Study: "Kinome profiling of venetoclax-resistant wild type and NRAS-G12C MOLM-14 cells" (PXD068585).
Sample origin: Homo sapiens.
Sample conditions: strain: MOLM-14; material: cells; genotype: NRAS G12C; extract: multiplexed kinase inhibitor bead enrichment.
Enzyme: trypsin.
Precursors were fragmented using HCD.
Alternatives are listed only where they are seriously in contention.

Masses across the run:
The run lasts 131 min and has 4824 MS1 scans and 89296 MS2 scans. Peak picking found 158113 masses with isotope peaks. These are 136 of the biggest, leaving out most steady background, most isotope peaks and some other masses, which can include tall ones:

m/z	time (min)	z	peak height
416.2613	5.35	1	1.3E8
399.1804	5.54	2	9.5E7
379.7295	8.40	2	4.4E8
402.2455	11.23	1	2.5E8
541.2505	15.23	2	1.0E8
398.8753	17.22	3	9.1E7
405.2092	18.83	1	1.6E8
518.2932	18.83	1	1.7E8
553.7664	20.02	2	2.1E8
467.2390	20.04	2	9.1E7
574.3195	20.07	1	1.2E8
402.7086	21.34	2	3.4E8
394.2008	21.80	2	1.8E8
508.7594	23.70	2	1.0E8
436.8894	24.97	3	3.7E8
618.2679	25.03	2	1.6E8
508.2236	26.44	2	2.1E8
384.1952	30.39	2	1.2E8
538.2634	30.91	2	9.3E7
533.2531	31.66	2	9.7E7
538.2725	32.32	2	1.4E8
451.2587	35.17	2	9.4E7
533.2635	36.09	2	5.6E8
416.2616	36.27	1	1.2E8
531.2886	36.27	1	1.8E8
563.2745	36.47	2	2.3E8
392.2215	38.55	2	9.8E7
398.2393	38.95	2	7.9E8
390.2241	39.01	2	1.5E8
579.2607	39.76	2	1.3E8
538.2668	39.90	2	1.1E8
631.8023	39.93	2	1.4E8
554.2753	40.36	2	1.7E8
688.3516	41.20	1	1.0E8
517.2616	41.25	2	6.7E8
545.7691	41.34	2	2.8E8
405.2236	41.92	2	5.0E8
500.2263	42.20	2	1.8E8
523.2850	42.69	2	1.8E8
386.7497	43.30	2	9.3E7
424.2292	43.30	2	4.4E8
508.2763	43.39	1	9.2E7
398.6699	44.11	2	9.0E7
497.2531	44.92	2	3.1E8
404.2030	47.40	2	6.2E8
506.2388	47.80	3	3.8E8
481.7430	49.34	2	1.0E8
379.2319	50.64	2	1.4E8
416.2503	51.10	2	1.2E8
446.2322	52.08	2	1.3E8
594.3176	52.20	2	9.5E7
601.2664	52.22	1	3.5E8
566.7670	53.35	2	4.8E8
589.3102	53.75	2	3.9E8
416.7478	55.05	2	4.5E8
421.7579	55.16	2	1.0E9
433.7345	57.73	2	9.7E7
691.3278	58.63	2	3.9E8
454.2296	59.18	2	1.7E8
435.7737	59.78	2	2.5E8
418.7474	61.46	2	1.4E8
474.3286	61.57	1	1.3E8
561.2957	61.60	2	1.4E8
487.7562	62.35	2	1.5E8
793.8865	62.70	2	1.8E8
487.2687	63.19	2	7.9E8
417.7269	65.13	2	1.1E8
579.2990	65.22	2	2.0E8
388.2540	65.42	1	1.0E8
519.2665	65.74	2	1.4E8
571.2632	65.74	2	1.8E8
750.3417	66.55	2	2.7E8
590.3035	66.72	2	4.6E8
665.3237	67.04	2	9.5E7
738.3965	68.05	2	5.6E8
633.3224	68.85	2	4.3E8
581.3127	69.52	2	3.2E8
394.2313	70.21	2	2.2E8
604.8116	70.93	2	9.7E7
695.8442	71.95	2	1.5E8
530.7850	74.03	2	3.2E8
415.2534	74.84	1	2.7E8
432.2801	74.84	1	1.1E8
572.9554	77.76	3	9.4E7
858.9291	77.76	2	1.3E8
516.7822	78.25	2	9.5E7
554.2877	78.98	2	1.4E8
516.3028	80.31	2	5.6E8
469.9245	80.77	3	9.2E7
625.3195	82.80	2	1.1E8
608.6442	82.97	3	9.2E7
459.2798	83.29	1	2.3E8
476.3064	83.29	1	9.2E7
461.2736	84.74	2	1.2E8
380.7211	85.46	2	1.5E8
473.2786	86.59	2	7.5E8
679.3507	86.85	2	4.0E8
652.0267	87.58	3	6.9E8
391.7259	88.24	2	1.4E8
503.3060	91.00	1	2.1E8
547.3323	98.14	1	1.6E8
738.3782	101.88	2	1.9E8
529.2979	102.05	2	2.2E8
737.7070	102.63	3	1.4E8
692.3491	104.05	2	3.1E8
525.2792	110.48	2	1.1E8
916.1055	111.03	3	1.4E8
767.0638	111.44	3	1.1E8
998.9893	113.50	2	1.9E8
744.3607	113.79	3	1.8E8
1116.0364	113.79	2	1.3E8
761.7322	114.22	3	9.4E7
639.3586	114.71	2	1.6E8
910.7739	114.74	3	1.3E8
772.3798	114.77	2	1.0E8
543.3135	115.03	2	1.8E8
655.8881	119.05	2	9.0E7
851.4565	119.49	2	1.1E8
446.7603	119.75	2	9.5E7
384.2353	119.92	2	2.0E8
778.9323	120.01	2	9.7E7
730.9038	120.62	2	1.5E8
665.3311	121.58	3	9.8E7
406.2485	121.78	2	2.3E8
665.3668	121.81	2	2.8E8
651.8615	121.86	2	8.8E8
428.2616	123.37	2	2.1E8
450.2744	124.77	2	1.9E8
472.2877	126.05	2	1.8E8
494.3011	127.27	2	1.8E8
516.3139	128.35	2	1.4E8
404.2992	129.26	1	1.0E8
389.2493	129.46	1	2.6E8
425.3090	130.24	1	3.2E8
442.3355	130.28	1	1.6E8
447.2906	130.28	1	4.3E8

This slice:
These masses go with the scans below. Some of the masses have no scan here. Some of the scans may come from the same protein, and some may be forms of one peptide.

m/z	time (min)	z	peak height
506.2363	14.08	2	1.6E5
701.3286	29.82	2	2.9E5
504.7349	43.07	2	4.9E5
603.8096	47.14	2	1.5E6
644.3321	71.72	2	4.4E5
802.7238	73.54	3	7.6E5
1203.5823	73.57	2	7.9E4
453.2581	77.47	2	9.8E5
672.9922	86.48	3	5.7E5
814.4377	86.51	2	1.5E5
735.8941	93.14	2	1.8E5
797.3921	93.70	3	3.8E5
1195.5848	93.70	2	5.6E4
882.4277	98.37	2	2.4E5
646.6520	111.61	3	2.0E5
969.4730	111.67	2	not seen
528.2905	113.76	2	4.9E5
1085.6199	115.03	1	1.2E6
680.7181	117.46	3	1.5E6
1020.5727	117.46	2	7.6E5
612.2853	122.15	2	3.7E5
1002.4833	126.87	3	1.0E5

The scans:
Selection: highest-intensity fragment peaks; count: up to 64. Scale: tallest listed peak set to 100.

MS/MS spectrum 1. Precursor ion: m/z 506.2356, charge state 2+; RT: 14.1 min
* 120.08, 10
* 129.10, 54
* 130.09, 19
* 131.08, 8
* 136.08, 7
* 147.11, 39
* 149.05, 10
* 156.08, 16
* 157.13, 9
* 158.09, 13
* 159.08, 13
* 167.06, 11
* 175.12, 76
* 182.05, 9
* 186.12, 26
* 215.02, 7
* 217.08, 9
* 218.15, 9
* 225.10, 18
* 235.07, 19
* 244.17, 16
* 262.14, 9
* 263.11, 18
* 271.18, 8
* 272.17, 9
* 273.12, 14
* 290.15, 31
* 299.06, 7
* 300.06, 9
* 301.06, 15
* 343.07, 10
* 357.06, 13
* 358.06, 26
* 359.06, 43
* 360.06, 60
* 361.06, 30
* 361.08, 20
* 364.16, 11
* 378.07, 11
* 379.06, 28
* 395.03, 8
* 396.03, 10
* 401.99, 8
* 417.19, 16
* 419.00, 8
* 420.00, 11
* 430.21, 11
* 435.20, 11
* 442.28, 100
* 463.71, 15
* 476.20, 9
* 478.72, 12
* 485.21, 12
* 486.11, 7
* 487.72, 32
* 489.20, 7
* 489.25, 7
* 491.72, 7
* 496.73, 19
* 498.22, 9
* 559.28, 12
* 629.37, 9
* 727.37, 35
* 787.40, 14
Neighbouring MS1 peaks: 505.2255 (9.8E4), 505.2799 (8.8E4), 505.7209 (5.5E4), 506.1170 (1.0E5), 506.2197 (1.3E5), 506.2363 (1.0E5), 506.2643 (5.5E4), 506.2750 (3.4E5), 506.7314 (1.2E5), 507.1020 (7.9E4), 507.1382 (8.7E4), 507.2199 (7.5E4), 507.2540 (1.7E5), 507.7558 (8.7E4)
Proposed sequence: no confident match

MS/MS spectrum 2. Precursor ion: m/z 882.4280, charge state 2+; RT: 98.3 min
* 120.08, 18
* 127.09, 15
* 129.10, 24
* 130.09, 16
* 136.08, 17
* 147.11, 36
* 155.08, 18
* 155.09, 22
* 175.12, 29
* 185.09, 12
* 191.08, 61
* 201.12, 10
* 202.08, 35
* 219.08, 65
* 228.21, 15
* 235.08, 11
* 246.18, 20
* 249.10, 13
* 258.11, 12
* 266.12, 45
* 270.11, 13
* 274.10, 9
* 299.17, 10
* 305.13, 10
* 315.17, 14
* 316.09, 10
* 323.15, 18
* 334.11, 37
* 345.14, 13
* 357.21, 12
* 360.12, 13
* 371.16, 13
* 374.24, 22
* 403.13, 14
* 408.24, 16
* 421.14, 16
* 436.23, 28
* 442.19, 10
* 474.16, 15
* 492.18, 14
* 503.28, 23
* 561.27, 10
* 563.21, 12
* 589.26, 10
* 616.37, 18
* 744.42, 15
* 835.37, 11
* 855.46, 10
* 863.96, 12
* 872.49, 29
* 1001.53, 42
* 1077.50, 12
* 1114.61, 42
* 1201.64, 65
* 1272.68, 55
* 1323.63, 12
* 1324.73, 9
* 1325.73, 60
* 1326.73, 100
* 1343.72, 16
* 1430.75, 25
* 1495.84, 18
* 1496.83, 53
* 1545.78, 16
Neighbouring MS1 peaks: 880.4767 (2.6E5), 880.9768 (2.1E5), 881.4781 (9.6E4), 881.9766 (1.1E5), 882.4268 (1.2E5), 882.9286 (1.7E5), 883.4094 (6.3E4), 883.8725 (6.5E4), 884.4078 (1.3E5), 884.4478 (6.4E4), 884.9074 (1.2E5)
Proposed sequence: M(+15.99)ADSAASLEQQLEQVK (firm, 99%)
Labelled peaks: 147.11 is y1, 246.18 is y2, 374.24 is y3, 503.28 is y4, 616.37 is y5, 744.42 is y6, 872.49 is y7, 1001.53 is y8, 1114.61 is y9, 1201.64 is y10, 1272.68 is y11, 1343.72 is y12, 1430.75 is y13, 1545.78 is y14, 219.08 is b2, 334.11 is b3, 421.14 is b4, 492.18 is b5, 563.21 is b6, 129.10 is y1-18, 130.09 is y1-17, 357.21 is y3-17, 855.46 is y7-17, 155.08 is b2-64, 270.11 is b3-64, 316.09 is b3-18, 403.13 is b4-18, 474.16 is b5-18, 191.08 is a2, 201.12 is SL internal, 258.11 is EQ internal, 274.10 is ADS internal, 345.14 is ADSA internal

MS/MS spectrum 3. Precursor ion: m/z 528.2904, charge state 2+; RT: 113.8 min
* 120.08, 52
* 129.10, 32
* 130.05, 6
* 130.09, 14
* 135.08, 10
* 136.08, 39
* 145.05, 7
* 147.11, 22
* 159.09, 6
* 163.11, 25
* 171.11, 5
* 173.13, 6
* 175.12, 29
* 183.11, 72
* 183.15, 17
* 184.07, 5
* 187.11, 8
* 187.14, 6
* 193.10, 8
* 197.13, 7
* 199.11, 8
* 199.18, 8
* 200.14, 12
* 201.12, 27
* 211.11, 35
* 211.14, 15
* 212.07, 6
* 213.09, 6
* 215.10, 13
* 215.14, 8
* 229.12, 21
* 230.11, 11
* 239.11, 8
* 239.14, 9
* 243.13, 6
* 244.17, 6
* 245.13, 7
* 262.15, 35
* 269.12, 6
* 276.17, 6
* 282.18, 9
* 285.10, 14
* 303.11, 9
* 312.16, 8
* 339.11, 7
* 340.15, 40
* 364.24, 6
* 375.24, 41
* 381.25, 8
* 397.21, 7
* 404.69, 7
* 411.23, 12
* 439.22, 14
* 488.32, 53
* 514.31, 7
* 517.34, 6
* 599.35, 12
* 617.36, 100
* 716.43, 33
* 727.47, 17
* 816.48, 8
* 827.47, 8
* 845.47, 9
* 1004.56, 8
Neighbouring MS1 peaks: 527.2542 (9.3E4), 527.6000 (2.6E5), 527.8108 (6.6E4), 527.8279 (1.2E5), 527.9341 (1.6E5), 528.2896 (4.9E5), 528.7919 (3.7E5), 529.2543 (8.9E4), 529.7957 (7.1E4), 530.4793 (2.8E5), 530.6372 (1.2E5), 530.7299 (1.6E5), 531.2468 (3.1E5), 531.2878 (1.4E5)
Proposed sequence: (-17.03)-QVEVELLSR (firm, 99%)
Labelled peaks: 175.12 is y1, 262.15 is y2, 375.24 is y3, 488.32 is y4, 617.36 is y5, 716.43 is y6, 845.47 is y7, 211.11 is b2, 340.15 is b3, 439.22 is b4, 245.13 is y2-17, 599.35 is y5-18, 827.47 is y7-18, 193.10 is b2-18, 183.11 is a2, 312.16 is a3, 411.23 is a4, 173.13 is LS-28 internal, 201.12 is LS internal, 215.14 is EL-28 internal, 229.12 is VE internal, 243.13 is EL internal

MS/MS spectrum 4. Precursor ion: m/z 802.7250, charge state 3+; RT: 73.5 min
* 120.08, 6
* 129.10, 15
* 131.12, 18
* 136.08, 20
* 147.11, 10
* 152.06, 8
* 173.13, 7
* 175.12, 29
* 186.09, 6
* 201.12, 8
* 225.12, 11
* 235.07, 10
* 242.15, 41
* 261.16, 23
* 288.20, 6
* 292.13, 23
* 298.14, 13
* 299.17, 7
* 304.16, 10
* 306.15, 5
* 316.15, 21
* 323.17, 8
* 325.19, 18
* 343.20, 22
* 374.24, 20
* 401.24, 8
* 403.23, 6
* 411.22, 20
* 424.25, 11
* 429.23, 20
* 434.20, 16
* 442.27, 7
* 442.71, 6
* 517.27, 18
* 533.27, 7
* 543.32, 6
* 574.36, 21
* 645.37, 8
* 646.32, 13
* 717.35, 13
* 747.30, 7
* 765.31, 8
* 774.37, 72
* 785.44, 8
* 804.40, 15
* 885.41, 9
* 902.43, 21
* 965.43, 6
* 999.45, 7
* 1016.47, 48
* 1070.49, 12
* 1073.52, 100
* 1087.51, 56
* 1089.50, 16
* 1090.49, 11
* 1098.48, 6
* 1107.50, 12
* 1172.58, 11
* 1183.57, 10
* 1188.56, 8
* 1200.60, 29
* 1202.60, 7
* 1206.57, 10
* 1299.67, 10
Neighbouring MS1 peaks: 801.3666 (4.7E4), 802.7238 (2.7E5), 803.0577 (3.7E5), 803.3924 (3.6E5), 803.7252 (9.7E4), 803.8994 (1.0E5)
Proposed sequence: LQTVTGSGM(+15.99)SEVIANQGAENVER (firm, 99%)
Labelled peaks: 175.12 is y1, 304.16 is y2, 403.23 is y3, 517.27 is y4, 646.32 is y5, 717.35 is y6, 774.37 is y7, 902.43 is y8, 1016.47 is y9, 1087.51 is y10, 1200.60 is y11, 1299.67 is y12, 242.15 is b2, 343.20 is b3, 442.27 is b4, 543.32 is b5, 1107.50 is b11, 1206.57 is b12, 885.41 is y8-17, 442.71 is y8-18^2+, 999.45 is y9-17, 1070.49 is y10-17, 1183.57 is y11-17, 225.12 is b2-17, 325.19 is b3-18, 424.25 is b4-18, 1188.56 is b12-18, 173.13 is TV-28 internal, 186.09 is AN internal, 201.12 is TV internal, 235.07 is M(+15.99)S internal, 298.14 is SEV-18 internal, 299.17 is IAN internal, 316.15 is SEV internal, 429.23 is SEVI internal

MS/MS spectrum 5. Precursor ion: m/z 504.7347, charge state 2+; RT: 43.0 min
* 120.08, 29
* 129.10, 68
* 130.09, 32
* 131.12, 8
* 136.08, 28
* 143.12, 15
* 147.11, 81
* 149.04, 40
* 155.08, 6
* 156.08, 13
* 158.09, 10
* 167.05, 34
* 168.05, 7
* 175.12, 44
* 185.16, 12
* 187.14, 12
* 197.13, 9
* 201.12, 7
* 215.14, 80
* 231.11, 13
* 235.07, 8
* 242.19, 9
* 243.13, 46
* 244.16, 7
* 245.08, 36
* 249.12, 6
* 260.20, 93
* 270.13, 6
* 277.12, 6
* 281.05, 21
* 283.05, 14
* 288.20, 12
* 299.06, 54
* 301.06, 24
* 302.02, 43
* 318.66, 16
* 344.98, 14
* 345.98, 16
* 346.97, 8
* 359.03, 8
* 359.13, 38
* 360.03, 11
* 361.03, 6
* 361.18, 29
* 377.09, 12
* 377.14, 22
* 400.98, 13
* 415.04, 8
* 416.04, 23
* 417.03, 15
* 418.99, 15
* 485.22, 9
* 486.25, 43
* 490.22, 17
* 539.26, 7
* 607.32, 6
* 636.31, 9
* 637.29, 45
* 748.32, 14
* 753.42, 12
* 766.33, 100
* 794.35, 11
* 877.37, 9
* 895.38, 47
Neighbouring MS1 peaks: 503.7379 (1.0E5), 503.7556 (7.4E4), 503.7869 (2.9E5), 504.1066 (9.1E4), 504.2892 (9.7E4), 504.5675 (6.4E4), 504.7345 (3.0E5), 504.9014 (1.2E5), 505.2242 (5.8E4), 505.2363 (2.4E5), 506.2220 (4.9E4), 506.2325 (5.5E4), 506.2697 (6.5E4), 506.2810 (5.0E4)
Proposed sequence: LEEFEGER (firm, 99%)
Labelled peaks: 175.12 is y1, 361.18 is y3, 490.22 is y4, 637.29 is y5, 766.33 is y6, 895.38 is y7, 243.13 is b2, 158.09 is y1-17, 748.32 is y6-18, 877.37 is y7-18, 215.14 is a2, 120.08 is imm(F)

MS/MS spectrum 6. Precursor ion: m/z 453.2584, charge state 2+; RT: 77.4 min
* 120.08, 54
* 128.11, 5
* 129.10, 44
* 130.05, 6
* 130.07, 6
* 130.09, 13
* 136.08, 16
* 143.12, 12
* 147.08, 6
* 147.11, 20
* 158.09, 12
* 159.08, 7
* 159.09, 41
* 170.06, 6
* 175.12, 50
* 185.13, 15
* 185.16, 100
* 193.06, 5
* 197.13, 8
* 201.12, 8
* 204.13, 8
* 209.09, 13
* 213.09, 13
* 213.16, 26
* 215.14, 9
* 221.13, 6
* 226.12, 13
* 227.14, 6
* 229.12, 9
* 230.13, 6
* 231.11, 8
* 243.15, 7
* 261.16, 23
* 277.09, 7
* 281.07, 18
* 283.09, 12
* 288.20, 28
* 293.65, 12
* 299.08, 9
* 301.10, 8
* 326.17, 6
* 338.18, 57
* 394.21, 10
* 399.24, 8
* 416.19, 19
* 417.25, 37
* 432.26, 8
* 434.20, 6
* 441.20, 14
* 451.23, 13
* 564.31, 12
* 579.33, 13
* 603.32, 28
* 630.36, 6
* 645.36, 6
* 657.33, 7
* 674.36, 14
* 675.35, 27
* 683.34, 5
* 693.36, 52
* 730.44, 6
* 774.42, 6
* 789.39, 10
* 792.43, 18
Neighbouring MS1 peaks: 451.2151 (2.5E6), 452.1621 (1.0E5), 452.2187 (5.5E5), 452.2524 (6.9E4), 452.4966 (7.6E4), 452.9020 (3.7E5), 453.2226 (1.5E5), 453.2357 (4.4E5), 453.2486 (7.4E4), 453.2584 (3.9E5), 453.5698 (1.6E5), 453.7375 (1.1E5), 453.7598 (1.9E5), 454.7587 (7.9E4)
Proposed sequence: LVELW(+3.99)GGK (good, 90%)
Labelled peaks: 147.11 is y1, 204.13 is y2, 261.16 is y3, 451.23 is y4, 226.12 is y4^2+, 564.31 is y5, 693.36 is y6, 792.43 is y7, 213.16 is b2, 645.36 is b5, 129.10 is y1-18, 130.09 is y1-17, 243.15 is y3-18, 434.20 is y4-17, 675.35 is y6-18, 774.42 is y7-18, 185.16 is a2, 201.12 is VE-28 internal, 229.12 is VE internal, 159.09 is imm(W)

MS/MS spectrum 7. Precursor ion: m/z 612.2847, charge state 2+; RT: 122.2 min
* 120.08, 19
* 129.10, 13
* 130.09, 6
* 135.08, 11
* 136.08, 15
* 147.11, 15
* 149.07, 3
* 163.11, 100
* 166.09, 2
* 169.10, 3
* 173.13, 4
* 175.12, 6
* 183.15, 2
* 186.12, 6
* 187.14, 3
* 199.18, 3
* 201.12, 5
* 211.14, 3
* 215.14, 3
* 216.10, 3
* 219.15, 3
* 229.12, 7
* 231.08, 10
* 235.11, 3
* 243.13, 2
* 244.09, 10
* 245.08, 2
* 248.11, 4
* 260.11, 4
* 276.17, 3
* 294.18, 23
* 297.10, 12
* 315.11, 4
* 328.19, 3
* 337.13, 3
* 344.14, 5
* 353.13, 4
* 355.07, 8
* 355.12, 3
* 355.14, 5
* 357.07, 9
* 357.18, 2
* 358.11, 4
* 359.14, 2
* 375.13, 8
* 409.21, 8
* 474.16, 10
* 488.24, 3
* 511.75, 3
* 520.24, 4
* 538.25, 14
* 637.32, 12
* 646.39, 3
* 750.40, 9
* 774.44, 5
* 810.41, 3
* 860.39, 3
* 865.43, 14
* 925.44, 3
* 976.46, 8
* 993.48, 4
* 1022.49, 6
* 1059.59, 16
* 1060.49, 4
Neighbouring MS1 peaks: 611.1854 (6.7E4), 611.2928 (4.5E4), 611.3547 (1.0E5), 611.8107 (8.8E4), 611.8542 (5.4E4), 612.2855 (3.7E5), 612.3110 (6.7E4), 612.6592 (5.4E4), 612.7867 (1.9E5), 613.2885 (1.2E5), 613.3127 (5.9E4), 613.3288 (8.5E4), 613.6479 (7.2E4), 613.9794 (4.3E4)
Proposed sequence: (+26.02)-GM(+15.99)QDLVEDFK (good, 90%)
Labelled peaks: 147.11 is y1, 294.18 is y2, 409.21 is y3, 538.25 is y4, 637.32 is y5, 750.40 is y6, 865.43 is y7, 993.48 is y8, 231.08 is b2, 359.14 is b3, 474.16 is b4, 129.10 is y1-18, 130.09 is y1-17, 276.17 is y2-18, 520.24 is y4-18, 976.46 is y8-17, 488.24 is y8-18^2+, 328.19 is DLV internal, 344.14 is VED internal, 357.18 is QDL internal, 120.08 is imm(F)

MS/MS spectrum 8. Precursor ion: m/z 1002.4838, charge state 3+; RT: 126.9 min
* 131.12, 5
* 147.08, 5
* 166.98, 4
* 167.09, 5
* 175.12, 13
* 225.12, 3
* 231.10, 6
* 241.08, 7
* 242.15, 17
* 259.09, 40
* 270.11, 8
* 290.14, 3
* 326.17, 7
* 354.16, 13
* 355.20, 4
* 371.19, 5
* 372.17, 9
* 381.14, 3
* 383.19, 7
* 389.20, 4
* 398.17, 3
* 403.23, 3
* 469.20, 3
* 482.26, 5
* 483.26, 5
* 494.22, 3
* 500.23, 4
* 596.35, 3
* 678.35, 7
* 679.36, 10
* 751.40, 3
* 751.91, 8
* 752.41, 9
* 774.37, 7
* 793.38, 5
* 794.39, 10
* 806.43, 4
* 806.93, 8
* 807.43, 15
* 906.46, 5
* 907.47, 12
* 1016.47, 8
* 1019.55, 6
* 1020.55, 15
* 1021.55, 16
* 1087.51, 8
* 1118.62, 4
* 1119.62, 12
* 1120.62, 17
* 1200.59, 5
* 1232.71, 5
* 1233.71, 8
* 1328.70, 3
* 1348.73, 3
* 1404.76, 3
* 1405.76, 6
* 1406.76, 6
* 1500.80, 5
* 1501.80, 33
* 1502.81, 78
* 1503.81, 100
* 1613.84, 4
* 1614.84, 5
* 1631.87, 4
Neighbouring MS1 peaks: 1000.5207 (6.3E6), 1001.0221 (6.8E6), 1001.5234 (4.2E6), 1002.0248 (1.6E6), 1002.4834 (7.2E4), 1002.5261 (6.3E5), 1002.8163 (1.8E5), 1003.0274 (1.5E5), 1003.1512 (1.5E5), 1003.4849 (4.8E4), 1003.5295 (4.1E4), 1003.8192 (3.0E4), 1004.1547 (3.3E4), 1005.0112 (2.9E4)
Relative to scan 4, the neutral mass is about 599.28 Da heavier. Recurring here: that scan's y1, y3, y7, y9, y10 and y11.
Proposed sequence: SYFAFLQTVTGSGMSEVIANQGAENVER (good, 90%)
Labelled peaks: 175.12 is y1, 403.23 is y3, 774.37 is y7, 1016.47 is y9, 1087.51 is y10, 1200.59 is y11, 398.17 is b3, 469.20 is b4

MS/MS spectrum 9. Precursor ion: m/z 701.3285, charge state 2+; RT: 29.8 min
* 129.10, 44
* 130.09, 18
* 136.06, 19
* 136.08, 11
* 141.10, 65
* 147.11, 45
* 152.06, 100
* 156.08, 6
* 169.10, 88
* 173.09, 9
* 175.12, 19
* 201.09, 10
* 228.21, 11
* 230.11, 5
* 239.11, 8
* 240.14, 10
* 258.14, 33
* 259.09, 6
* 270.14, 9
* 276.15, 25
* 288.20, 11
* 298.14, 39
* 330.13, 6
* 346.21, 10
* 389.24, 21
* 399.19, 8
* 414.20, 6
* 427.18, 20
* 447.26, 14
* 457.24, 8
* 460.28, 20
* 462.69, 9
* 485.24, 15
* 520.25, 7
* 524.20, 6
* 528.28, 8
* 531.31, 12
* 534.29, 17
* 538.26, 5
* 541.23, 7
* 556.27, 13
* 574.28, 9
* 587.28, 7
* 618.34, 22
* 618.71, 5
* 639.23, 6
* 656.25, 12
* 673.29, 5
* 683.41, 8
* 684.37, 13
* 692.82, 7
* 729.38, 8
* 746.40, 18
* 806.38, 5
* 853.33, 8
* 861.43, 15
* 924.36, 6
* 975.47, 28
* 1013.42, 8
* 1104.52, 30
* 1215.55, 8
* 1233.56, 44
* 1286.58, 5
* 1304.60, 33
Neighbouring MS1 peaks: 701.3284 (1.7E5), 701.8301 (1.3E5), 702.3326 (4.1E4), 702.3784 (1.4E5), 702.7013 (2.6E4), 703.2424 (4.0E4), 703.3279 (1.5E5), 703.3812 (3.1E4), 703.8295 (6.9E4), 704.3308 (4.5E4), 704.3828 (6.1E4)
Proposed sequence: PAEENDQSAALEK (firm, 99%)
Labelled peaks: 147.11 is y1, 276.15 is y2, 389.24 is y3, 460.28 is y4, 531.31 is y5, 618.34 is y6, 746.40 is y7, 861.43 is y8, 975.47 is y9, 1104.52 is y10, 1233.56 is y11, 1304.60 is y12, 169.10 is b2, 298.14 is b3, 427.18 is b4, 541.23 is b5, 656.25 is b6, 1013.42 is b10, 129.10 is y1-18, 130.09 is y1-17, 258.14 is y2-18, 729.38 is y7-17, 1215.55 is y11-18, 1286.58 is y12-18, 639.23 is b6-17, 853.33 is b8-18, 924.36 is b9-18, 141.10 is a2, 270.14 is a3, 399.19 is a4, 692.82 is precursor-17^2+, 173.09 is AE-28 internal, 201.09 is AE internal, 230.11 is SAA internal, 259.09 is EE internal, 330.13 is AEE internal

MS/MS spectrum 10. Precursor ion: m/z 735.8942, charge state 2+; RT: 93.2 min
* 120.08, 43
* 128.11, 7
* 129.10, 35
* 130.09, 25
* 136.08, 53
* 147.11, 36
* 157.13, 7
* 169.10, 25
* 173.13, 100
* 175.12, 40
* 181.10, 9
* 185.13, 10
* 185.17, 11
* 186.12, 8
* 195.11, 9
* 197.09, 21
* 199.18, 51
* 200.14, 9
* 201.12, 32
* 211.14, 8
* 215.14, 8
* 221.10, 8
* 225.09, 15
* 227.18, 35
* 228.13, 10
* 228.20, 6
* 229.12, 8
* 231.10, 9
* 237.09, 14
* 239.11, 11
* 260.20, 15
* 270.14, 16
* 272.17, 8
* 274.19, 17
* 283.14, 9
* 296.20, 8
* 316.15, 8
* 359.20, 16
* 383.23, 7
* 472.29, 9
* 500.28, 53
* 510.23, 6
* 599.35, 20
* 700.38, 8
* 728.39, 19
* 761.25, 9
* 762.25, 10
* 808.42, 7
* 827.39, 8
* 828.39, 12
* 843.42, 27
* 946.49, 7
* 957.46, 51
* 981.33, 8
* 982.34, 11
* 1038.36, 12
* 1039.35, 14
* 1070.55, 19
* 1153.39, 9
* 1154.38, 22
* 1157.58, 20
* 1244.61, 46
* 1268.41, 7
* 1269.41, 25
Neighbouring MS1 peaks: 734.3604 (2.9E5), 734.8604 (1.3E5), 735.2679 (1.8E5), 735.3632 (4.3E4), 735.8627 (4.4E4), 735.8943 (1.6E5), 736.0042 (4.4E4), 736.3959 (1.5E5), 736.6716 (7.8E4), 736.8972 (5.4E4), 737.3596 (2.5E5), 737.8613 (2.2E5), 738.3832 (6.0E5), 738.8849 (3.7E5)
Proposed sequence: LLSSLNDEVPEVR (firm, 99%)
Labelled peaks: 175.12 is y1, 274.19 is y2, 500.28 is y4, 599.35 is y5, 728.39 is y6, 843.42 is y7, 957.46 is y8, 1070.55 is y9, 1157.58 is y10, 1244.61 is y11, 227.18 is b2, 296.20 is b3-18, 383.23 is b4-18, 199.18 is a2

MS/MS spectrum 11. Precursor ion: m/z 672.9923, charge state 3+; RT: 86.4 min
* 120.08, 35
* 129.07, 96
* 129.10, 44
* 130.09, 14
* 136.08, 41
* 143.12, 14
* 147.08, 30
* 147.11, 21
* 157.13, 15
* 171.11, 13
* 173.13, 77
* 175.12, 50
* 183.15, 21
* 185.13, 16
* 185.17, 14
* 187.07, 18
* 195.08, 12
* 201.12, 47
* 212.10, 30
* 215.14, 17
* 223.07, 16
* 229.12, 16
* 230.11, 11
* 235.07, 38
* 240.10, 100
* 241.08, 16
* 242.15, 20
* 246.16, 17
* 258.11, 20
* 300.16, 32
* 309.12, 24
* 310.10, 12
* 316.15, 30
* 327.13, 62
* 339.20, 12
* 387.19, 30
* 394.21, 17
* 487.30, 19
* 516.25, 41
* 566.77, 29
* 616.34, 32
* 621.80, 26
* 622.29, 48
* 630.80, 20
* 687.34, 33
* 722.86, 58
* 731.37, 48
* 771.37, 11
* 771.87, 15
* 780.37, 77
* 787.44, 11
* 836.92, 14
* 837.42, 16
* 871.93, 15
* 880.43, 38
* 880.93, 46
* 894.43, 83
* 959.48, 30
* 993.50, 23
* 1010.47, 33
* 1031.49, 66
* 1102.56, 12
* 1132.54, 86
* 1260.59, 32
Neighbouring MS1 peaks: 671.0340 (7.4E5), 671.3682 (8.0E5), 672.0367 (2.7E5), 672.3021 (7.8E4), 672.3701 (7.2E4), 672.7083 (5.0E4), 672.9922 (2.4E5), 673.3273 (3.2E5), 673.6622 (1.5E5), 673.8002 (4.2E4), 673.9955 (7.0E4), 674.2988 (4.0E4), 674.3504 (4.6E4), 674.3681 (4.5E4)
Proposed sequence: EQSLDALQTHYDELQAR (firm, 99%)
Labelled peaks: 175.12 is y1, 246.16 is y2, 487.30 is y4, 616.34 is y5, 731.37 is y6, 894.43 is y7, 1031.49 is y8, 516.25 is y8^2+, 1132.54 is y9, 566.77 is y9^2+, 1260.59 is y10, 630.80 is y10^2+, 687.34 is y11^2+, 722.86 is y12^2+, 780.37 is y13^2+, 836.92 is y14^2+, 880.43 is y15^2+, 258.11 is b2, 621.80 is y10-18^2+, 622.29 is y10-17^2+, 771.37 is y13-18^2+, 871.93 is y15-17^2+, 240.10 is b2-18, 241.08 is b2-17, 327.13 is b3-18, 230.11 is a2, 157.13 is AL-28 internal, 173.13 is SL-28 internal, 185.13 is AL internal, 187.07 is DA internal, 201.12 is SL internal, 229.12 is LD internal, 242.15 is LQ internal, 300.16 is LDA internal, 316.15 is SLD internal, 387.19 is SLDA internal, 136.08 is imm(Y), 771.87 is y13-18^2+ iso1, 837.42 is y14^2+ iso1, 880.93 is y15^2+ iso1

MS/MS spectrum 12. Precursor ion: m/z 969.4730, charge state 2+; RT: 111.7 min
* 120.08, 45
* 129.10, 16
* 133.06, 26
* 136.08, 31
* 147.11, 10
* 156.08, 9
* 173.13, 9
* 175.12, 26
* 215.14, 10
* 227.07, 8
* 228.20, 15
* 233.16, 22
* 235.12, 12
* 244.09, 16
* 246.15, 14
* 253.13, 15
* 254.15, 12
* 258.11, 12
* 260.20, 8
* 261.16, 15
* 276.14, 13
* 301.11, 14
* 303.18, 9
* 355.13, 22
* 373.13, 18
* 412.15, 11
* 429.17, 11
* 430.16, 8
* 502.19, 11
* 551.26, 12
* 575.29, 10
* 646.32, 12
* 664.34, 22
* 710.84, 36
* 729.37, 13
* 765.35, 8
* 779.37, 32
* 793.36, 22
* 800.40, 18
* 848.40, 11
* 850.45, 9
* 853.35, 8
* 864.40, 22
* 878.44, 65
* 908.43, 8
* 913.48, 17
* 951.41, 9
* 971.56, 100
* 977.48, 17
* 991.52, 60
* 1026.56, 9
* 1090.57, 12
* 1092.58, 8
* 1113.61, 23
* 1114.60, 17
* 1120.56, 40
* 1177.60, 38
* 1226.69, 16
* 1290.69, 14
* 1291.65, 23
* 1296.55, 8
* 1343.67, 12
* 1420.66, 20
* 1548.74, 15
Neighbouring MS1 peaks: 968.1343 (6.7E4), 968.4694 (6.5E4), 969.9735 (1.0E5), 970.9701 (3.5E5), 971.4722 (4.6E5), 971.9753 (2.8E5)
Proposed sequence: EDQFQLSLLAAM(+15.99)GNTQR (firm, 99%)
Labelled peaks: 175.12 is y1, 303.18 is y2, 575.29 is y5, 793.36 is y7, 864.40 is y8, 977.48 is y9, 1090.57 is y10, 1177.60 is y11, 1290.69 is y12, 373.13 is b3, 1420.66 is b13, 729.37 is y7-64, 800.40 is y8-64, 913.48 is y9-64, 1026.56 is y10-64, 1113.61 is y11-64, 1226.69 is y12-64, 227.07 is b2-18, 355.13 is b3-18, 502.19 is b4-18, 120.08 is imm(F)

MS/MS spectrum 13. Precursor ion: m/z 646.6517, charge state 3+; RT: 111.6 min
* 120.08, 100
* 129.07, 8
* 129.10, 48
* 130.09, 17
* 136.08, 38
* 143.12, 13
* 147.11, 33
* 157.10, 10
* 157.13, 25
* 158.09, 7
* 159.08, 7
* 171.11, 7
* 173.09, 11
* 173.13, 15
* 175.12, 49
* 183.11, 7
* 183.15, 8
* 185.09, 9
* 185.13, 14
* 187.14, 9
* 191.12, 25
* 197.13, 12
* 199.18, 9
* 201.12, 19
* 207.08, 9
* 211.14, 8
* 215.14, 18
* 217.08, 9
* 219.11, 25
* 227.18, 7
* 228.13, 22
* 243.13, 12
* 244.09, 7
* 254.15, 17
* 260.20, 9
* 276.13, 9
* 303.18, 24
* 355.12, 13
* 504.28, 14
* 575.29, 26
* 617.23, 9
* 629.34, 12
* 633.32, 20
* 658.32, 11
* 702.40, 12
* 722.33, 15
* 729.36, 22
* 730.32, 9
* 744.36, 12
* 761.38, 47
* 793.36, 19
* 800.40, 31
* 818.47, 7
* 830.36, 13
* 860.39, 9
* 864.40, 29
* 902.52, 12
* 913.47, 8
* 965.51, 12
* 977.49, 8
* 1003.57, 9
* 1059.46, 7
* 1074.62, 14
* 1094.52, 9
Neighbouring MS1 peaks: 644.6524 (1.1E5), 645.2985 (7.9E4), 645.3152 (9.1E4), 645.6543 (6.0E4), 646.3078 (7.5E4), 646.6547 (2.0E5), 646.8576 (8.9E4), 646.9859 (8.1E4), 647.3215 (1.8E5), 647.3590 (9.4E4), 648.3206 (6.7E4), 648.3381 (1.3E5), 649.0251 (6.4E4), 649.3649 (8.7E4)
Same neutral mass as scan 12, in a different charge state and at about the same time. The peaks in common include scan 12's y1, y2, y5, y7, y8 and y9.
Proposed sequence: EDQFQLSLLAAM(+15.99)GNTQR (good, 90%)
Labelled peaks: 175.12 is y1, 303.18 is y2, 575.29 is y5, 722.33 is y6, 793.36 is y7, 864.40 is y8, 977.49 is y9, 158.09 is y1-17, 658.32 is y6-64, 729.36 is y7-64, 800.40 is y8-64, 355.12 is b3-18, 830.36 is b7-18, 217.08 is a2, 120.08 is imm(F)

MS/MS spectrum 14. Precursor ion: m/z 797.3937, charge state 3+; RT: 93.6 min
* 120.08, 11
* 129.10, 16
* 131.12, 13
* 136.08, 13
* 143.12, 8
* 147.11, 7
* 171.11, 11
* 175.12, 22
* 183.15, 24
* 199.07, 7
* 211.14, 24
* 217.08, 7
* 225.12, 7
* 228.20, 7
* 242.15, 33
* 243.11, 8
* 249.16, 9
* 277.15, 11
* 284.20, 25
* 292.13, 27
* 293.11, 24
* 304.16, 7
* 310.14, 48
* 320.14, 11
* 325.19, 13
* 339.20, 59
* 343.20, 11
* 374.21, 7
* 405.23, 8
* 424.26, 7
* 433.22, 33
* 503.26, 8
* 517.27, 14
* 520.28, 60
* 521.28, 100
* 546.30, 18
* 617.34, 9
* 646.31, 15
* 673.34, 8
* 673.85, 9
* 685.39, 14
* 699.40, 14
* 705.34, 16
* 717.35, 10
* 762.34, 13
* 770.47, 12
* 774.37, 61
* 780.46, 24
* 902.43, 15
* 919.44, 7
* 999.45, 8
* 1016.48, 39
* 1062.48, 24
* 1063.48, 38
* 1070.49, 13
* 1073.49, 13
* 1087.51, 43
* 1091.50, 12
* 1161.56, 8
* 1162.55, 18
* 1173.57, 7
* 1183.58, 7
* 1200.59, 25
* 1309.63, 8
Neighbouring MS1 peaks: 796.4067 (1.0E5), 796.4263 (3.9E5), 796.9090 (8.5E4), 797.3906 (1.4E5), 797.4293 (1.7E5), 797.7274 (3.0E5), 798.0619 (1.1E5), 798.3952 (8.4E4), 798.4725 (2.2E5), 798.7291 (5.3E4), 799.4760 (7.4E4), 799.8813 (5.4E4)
Against scan 4, the neutral mass is about 15.99 Da lighter. The peaks in common include scan 4's y4, y5, y6, y7, y8, y9, y10 and y11. Shifted by that mass: scan 4's b11 to 1091.50.
Proposed sequence: LQTVTGSGMSEVIANQGAENVER (firm, 99%)
Labelled peaks: 175.12 is y1, 304.16 is y2, 517.27 is y4, 646.31 is y5, 717.35 is y6, 774.37 is y7, 902.43 is y8, 1016.48 is y9, 1087.51 is y10, 1200.59 is y11, 242.15 is b2, 343.20 is b3, 1091.50 is b11, 999.45 is y9-17, 1070.49 is y10-17, 1183.58 is y11-17, 225.12 is b2-17, 325.19 is b3-18, 424.26 is b4-18, 1073.49 is b11-18, 284.20 is VIA internal

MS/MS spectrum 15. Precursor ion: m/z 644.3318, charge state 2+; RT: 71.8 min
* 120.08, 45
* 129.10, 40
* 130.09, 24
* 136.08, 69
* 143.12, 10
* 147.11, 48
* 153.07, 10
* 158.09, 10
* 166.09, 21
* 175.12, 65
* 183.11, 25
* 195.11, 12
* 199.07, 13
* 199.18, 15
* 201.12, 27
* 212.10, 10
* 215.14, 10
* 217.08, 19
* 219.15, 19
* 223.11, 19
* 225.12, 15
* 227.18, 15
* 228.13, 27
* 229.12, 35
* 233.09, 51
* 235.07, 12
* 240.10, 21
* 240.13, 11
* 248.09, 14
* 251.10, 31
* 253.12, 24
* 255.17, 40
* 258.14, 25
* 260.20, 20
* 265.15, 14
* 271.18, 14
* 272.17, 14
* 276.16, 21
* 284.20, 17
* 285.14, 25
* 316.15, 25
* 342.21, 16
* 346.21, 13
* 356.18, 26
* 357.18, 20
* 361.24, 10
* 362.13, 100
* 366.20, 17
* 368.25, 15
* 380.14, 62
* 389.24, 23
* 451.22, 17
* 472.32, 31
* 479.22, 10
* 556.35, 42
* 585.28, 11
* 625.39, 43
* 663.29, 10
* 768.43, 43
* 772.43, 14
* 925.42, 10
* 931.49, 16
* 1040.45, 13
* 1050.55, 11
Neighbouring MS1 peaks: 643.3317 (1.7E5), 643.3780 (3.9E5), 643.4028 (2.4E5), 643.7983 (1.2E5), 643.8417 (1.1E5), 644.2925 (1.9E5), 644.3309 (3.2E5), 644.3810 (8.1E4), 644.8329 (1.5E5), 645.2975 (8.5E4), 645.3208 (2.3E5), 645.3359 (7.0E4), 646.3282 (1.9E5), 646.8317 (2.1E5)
Proposed sequence: GAVEYPDPIAQK (firm, 99%)
Labelled peaks: 147.11 is y1, 346.21 is y3, 556.35 is y5, 768.43 is y7, 931.49 is y8, 228.13 is b3, 357.18 is b4, 129.10 is y1-18, 130.09 is y1-17, 258.14 is y2-17, 136.08 is imm(Y)

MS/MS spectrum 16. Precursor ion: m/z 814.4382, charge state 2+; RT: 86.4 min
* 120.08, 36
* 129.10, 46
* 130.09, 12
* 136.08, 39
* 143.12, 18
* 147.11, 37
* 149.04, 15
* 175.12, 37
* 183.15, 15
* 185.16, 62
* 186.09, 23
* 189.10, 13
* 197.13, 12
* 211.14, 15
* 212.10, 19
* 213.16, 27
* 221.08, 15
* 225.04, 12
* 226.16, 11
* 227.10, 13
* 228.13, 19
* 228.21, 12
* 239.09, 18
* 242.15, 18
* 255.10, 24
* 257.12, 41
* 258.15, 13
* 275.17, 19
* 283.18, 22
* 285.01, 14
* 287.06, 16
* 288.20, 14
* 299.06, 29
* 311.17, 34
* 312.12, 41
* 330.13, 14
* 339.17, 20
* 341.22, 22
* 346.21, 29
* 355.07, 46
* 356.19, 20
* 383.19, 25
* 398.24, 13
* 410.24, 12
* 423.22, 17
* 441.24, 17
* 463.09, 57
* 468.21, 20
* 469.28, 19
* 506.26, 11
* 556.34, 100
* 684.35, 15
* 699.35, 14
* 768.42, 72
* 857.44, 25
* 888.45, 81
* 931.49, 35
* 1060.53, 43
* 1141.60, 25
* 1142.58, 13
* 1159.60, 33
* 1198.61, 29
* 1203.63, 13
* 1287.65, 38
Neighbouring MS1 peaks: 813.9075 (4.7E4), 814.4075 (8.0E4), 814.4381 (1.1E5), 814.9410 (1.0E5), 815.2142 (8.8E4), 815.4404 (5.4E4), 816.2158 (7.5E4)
Against scan 15, the neutral mass is about 340.21 Da heavier. The peaks in common include scan 15's y1, y3, y5, y7 and y8.
Proposed sequence: VIQGAVEYPDPIAQK (firm, 99%)
Labelled peaks: 147.11 is y1, 275.17 is y2, 346.21 is y3, 556.34 is y5, 768.42 is y7, 931.49 is y8, 1060.53 is y9, 1159.60 is y10, 1287.65 is y12, 213.16 is b2, 341.22 is b3, 398.24 is b4, 469.28 is b5, 129.10 is y1-18, 130.09 is y1-17, 258.15 is y2-17, 1141.60 is y10-18, 1142.58 is y10-17, 699.35 is y13-18^2+, 185.16 is a2, 228.13 is GAV internal, 257.12 is QGA internal, 356.19 is QGAV internal, 410.24 is PIAQ internal, 423.22 is PDPI internal, 136.08 is imm(Y)

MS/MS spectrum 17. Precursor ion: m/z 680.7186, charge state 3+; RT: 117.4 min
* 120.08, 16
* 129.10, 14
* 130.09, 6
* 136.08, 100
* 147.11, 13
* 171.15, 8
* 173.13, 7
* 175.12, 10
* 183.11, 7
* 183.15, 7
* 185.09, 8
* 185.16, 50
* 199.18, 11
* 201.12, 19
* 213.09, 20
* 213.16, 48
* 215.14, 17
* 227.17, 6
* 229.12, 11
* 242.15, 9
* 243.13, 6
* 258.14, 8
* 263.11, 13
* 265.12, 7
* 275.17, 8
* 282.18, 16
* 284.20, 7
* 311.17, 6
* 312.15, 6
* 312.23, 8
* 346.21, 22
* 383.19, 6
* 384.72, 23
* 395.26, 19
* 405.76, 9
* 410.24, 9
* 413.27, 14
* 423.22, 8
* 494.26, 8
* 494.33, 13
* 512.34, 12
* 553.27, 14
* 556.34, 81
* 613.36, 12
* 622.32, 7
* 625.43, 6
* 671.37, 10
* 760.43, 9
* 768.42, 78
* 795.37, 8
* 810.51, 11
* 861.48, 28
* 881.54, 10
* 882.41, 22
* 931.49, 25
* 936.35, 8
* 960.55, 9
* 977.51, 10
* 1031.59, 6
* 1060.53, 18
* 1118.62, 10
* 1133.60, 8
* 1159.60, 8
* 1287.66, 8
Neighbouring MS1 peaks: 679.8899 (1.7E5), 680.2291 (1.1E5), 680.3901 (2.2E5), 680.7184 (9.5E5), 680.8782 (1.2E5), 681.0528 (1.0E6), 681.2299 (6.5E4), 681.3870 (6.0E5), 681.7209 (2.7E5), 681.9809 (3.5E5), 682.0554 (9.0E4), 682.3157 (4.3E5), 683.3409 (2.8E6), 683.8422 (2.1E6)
Compared with scan 16, this peptide measures about 412.27 Da heavier. Shared peaks include scan 16's y2, y3, y5, y7, y8, y9, y10 and y12. Shifted by that mass: scan 16's b4 to 810.51 (b8 here), b5 to 881.54 (b9 here).
Proposed sequence: VLVTVIQGAVEYPDPIAQK (firm, 99%)
Labelled peaks: 147.11 is y1, 275.17 is y2, 346.21 is y3, 556.34 is y5, 671.37 is y6, 768.42 is y7, 384.72 is y7^2+, 931.49 is y8, 1060.53 is y9, 1159.60 is y10, 1287.66 is y12, 213.16 is b2, 312.23 is b3, 413.27 is b4, 512.34 is b5, 625.43 is b6, 810.51 is b8, 881.54 is b9, 129.10 is y1-18, 130.09 is y1-17, 258.14 is y2-17, 395.26 is b4-18, 494.33 is b5-18, 185.16 is a2, 173.13 is VT-28 internal, 183.11 is VT-18 internal, 185.09 is PD-28 internal, 201.12 is VT internal, 213.09 is PD internal, 229.12 is VE internal, 242.15 is IQ internal, 282.18 is PIA internal, 410.24 is PIAQ internal, 423.22 is PDPI internal, 494.26 is PDPIA internal, 622.32 is PDPIAQ internal, 136.08 is imm(Y)
Likely interfering peptide: ELSAVTFPDIIR/2 at m/z 680.88, with 175.12 is y1, 243.13 is b2, 613.36 is y5, 760.43 is y6, 861.48 is y7, 960.55 is y8, 1031.59 is y9, 1118.62 is y10

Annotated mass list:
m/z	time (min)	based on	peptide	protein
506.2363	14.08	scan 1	not assigned	-
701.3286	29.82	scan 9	PAEENDQSAALEK	XPOT
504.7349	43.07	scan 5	LEEFEGER	GOLGA3
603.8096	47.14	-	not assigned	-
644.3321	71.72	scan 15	GAVEYPDPIAQK	XPOT
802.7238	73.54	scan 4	LQTVTGSGM(+15.99)SEVIANQGAENVER	XPOT
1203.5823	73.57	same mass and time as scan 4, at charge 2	LQTVTGSGM(+15.99)SEVIANQGAENVER	XPOT
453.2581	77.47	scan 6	LVELW(+3.99)GGK	XPOT
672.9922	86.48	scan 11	EQSLDALQTHYDELQAR	GOLGA3
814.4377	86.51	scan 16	VIQGAVEYPDPIAQK	XPOT
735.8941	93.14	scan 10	LLSSLNDEVPEVR	DNAAF5
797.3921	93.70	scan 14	LQTVTGSGMSEVIANQGAENVER	XPOT
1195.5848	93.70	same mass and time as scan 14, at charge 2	LQTVTGSGMSEVIANQGAENVER	XPOT
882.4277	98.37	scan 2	M(+15.99)ADSAASLEQQLEQVK	GOLGA3
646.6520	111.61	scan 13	EDQFQLSLLAAM(+15.99)GNTQR	COPB1
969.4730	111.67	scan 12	EDQFQLSLLAAM(+15.99)GNTQR	COPB1
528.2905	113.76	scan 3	(-17.03)-QVEVELLSR	CERS2
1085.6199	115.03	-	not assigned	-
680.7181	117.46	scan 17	VLVTVIQGAVEYPDPIAQK	XPOT
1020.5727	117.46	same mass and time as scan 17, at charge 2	VLVTVIQGAVEYPDPIAQK	XPOT
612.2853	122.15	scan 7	(+26.02)-GM(+15.99)QDLVEDFK	KRT6A (or a close relative), a contaminant
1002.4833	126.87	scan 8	SYFAFLQTVTGSGMSEVIANQGAENVER	XPOT

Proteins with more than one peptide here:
- Scans 2, 5 and 11: 3 peptides of Golgin subfamily A member 3 (GOLGA3, Q08378). These scans cover residues 674-681, 687-702 and 737-753 of its 1498 residues.
- Scans 4, 6, 8, 9, 14, 15, 16 and 17: 7 peptides of Exportin-T (XPOT, O43592). These scans cover residues 779-791, 797-843 and 852-859 of its 962 residues.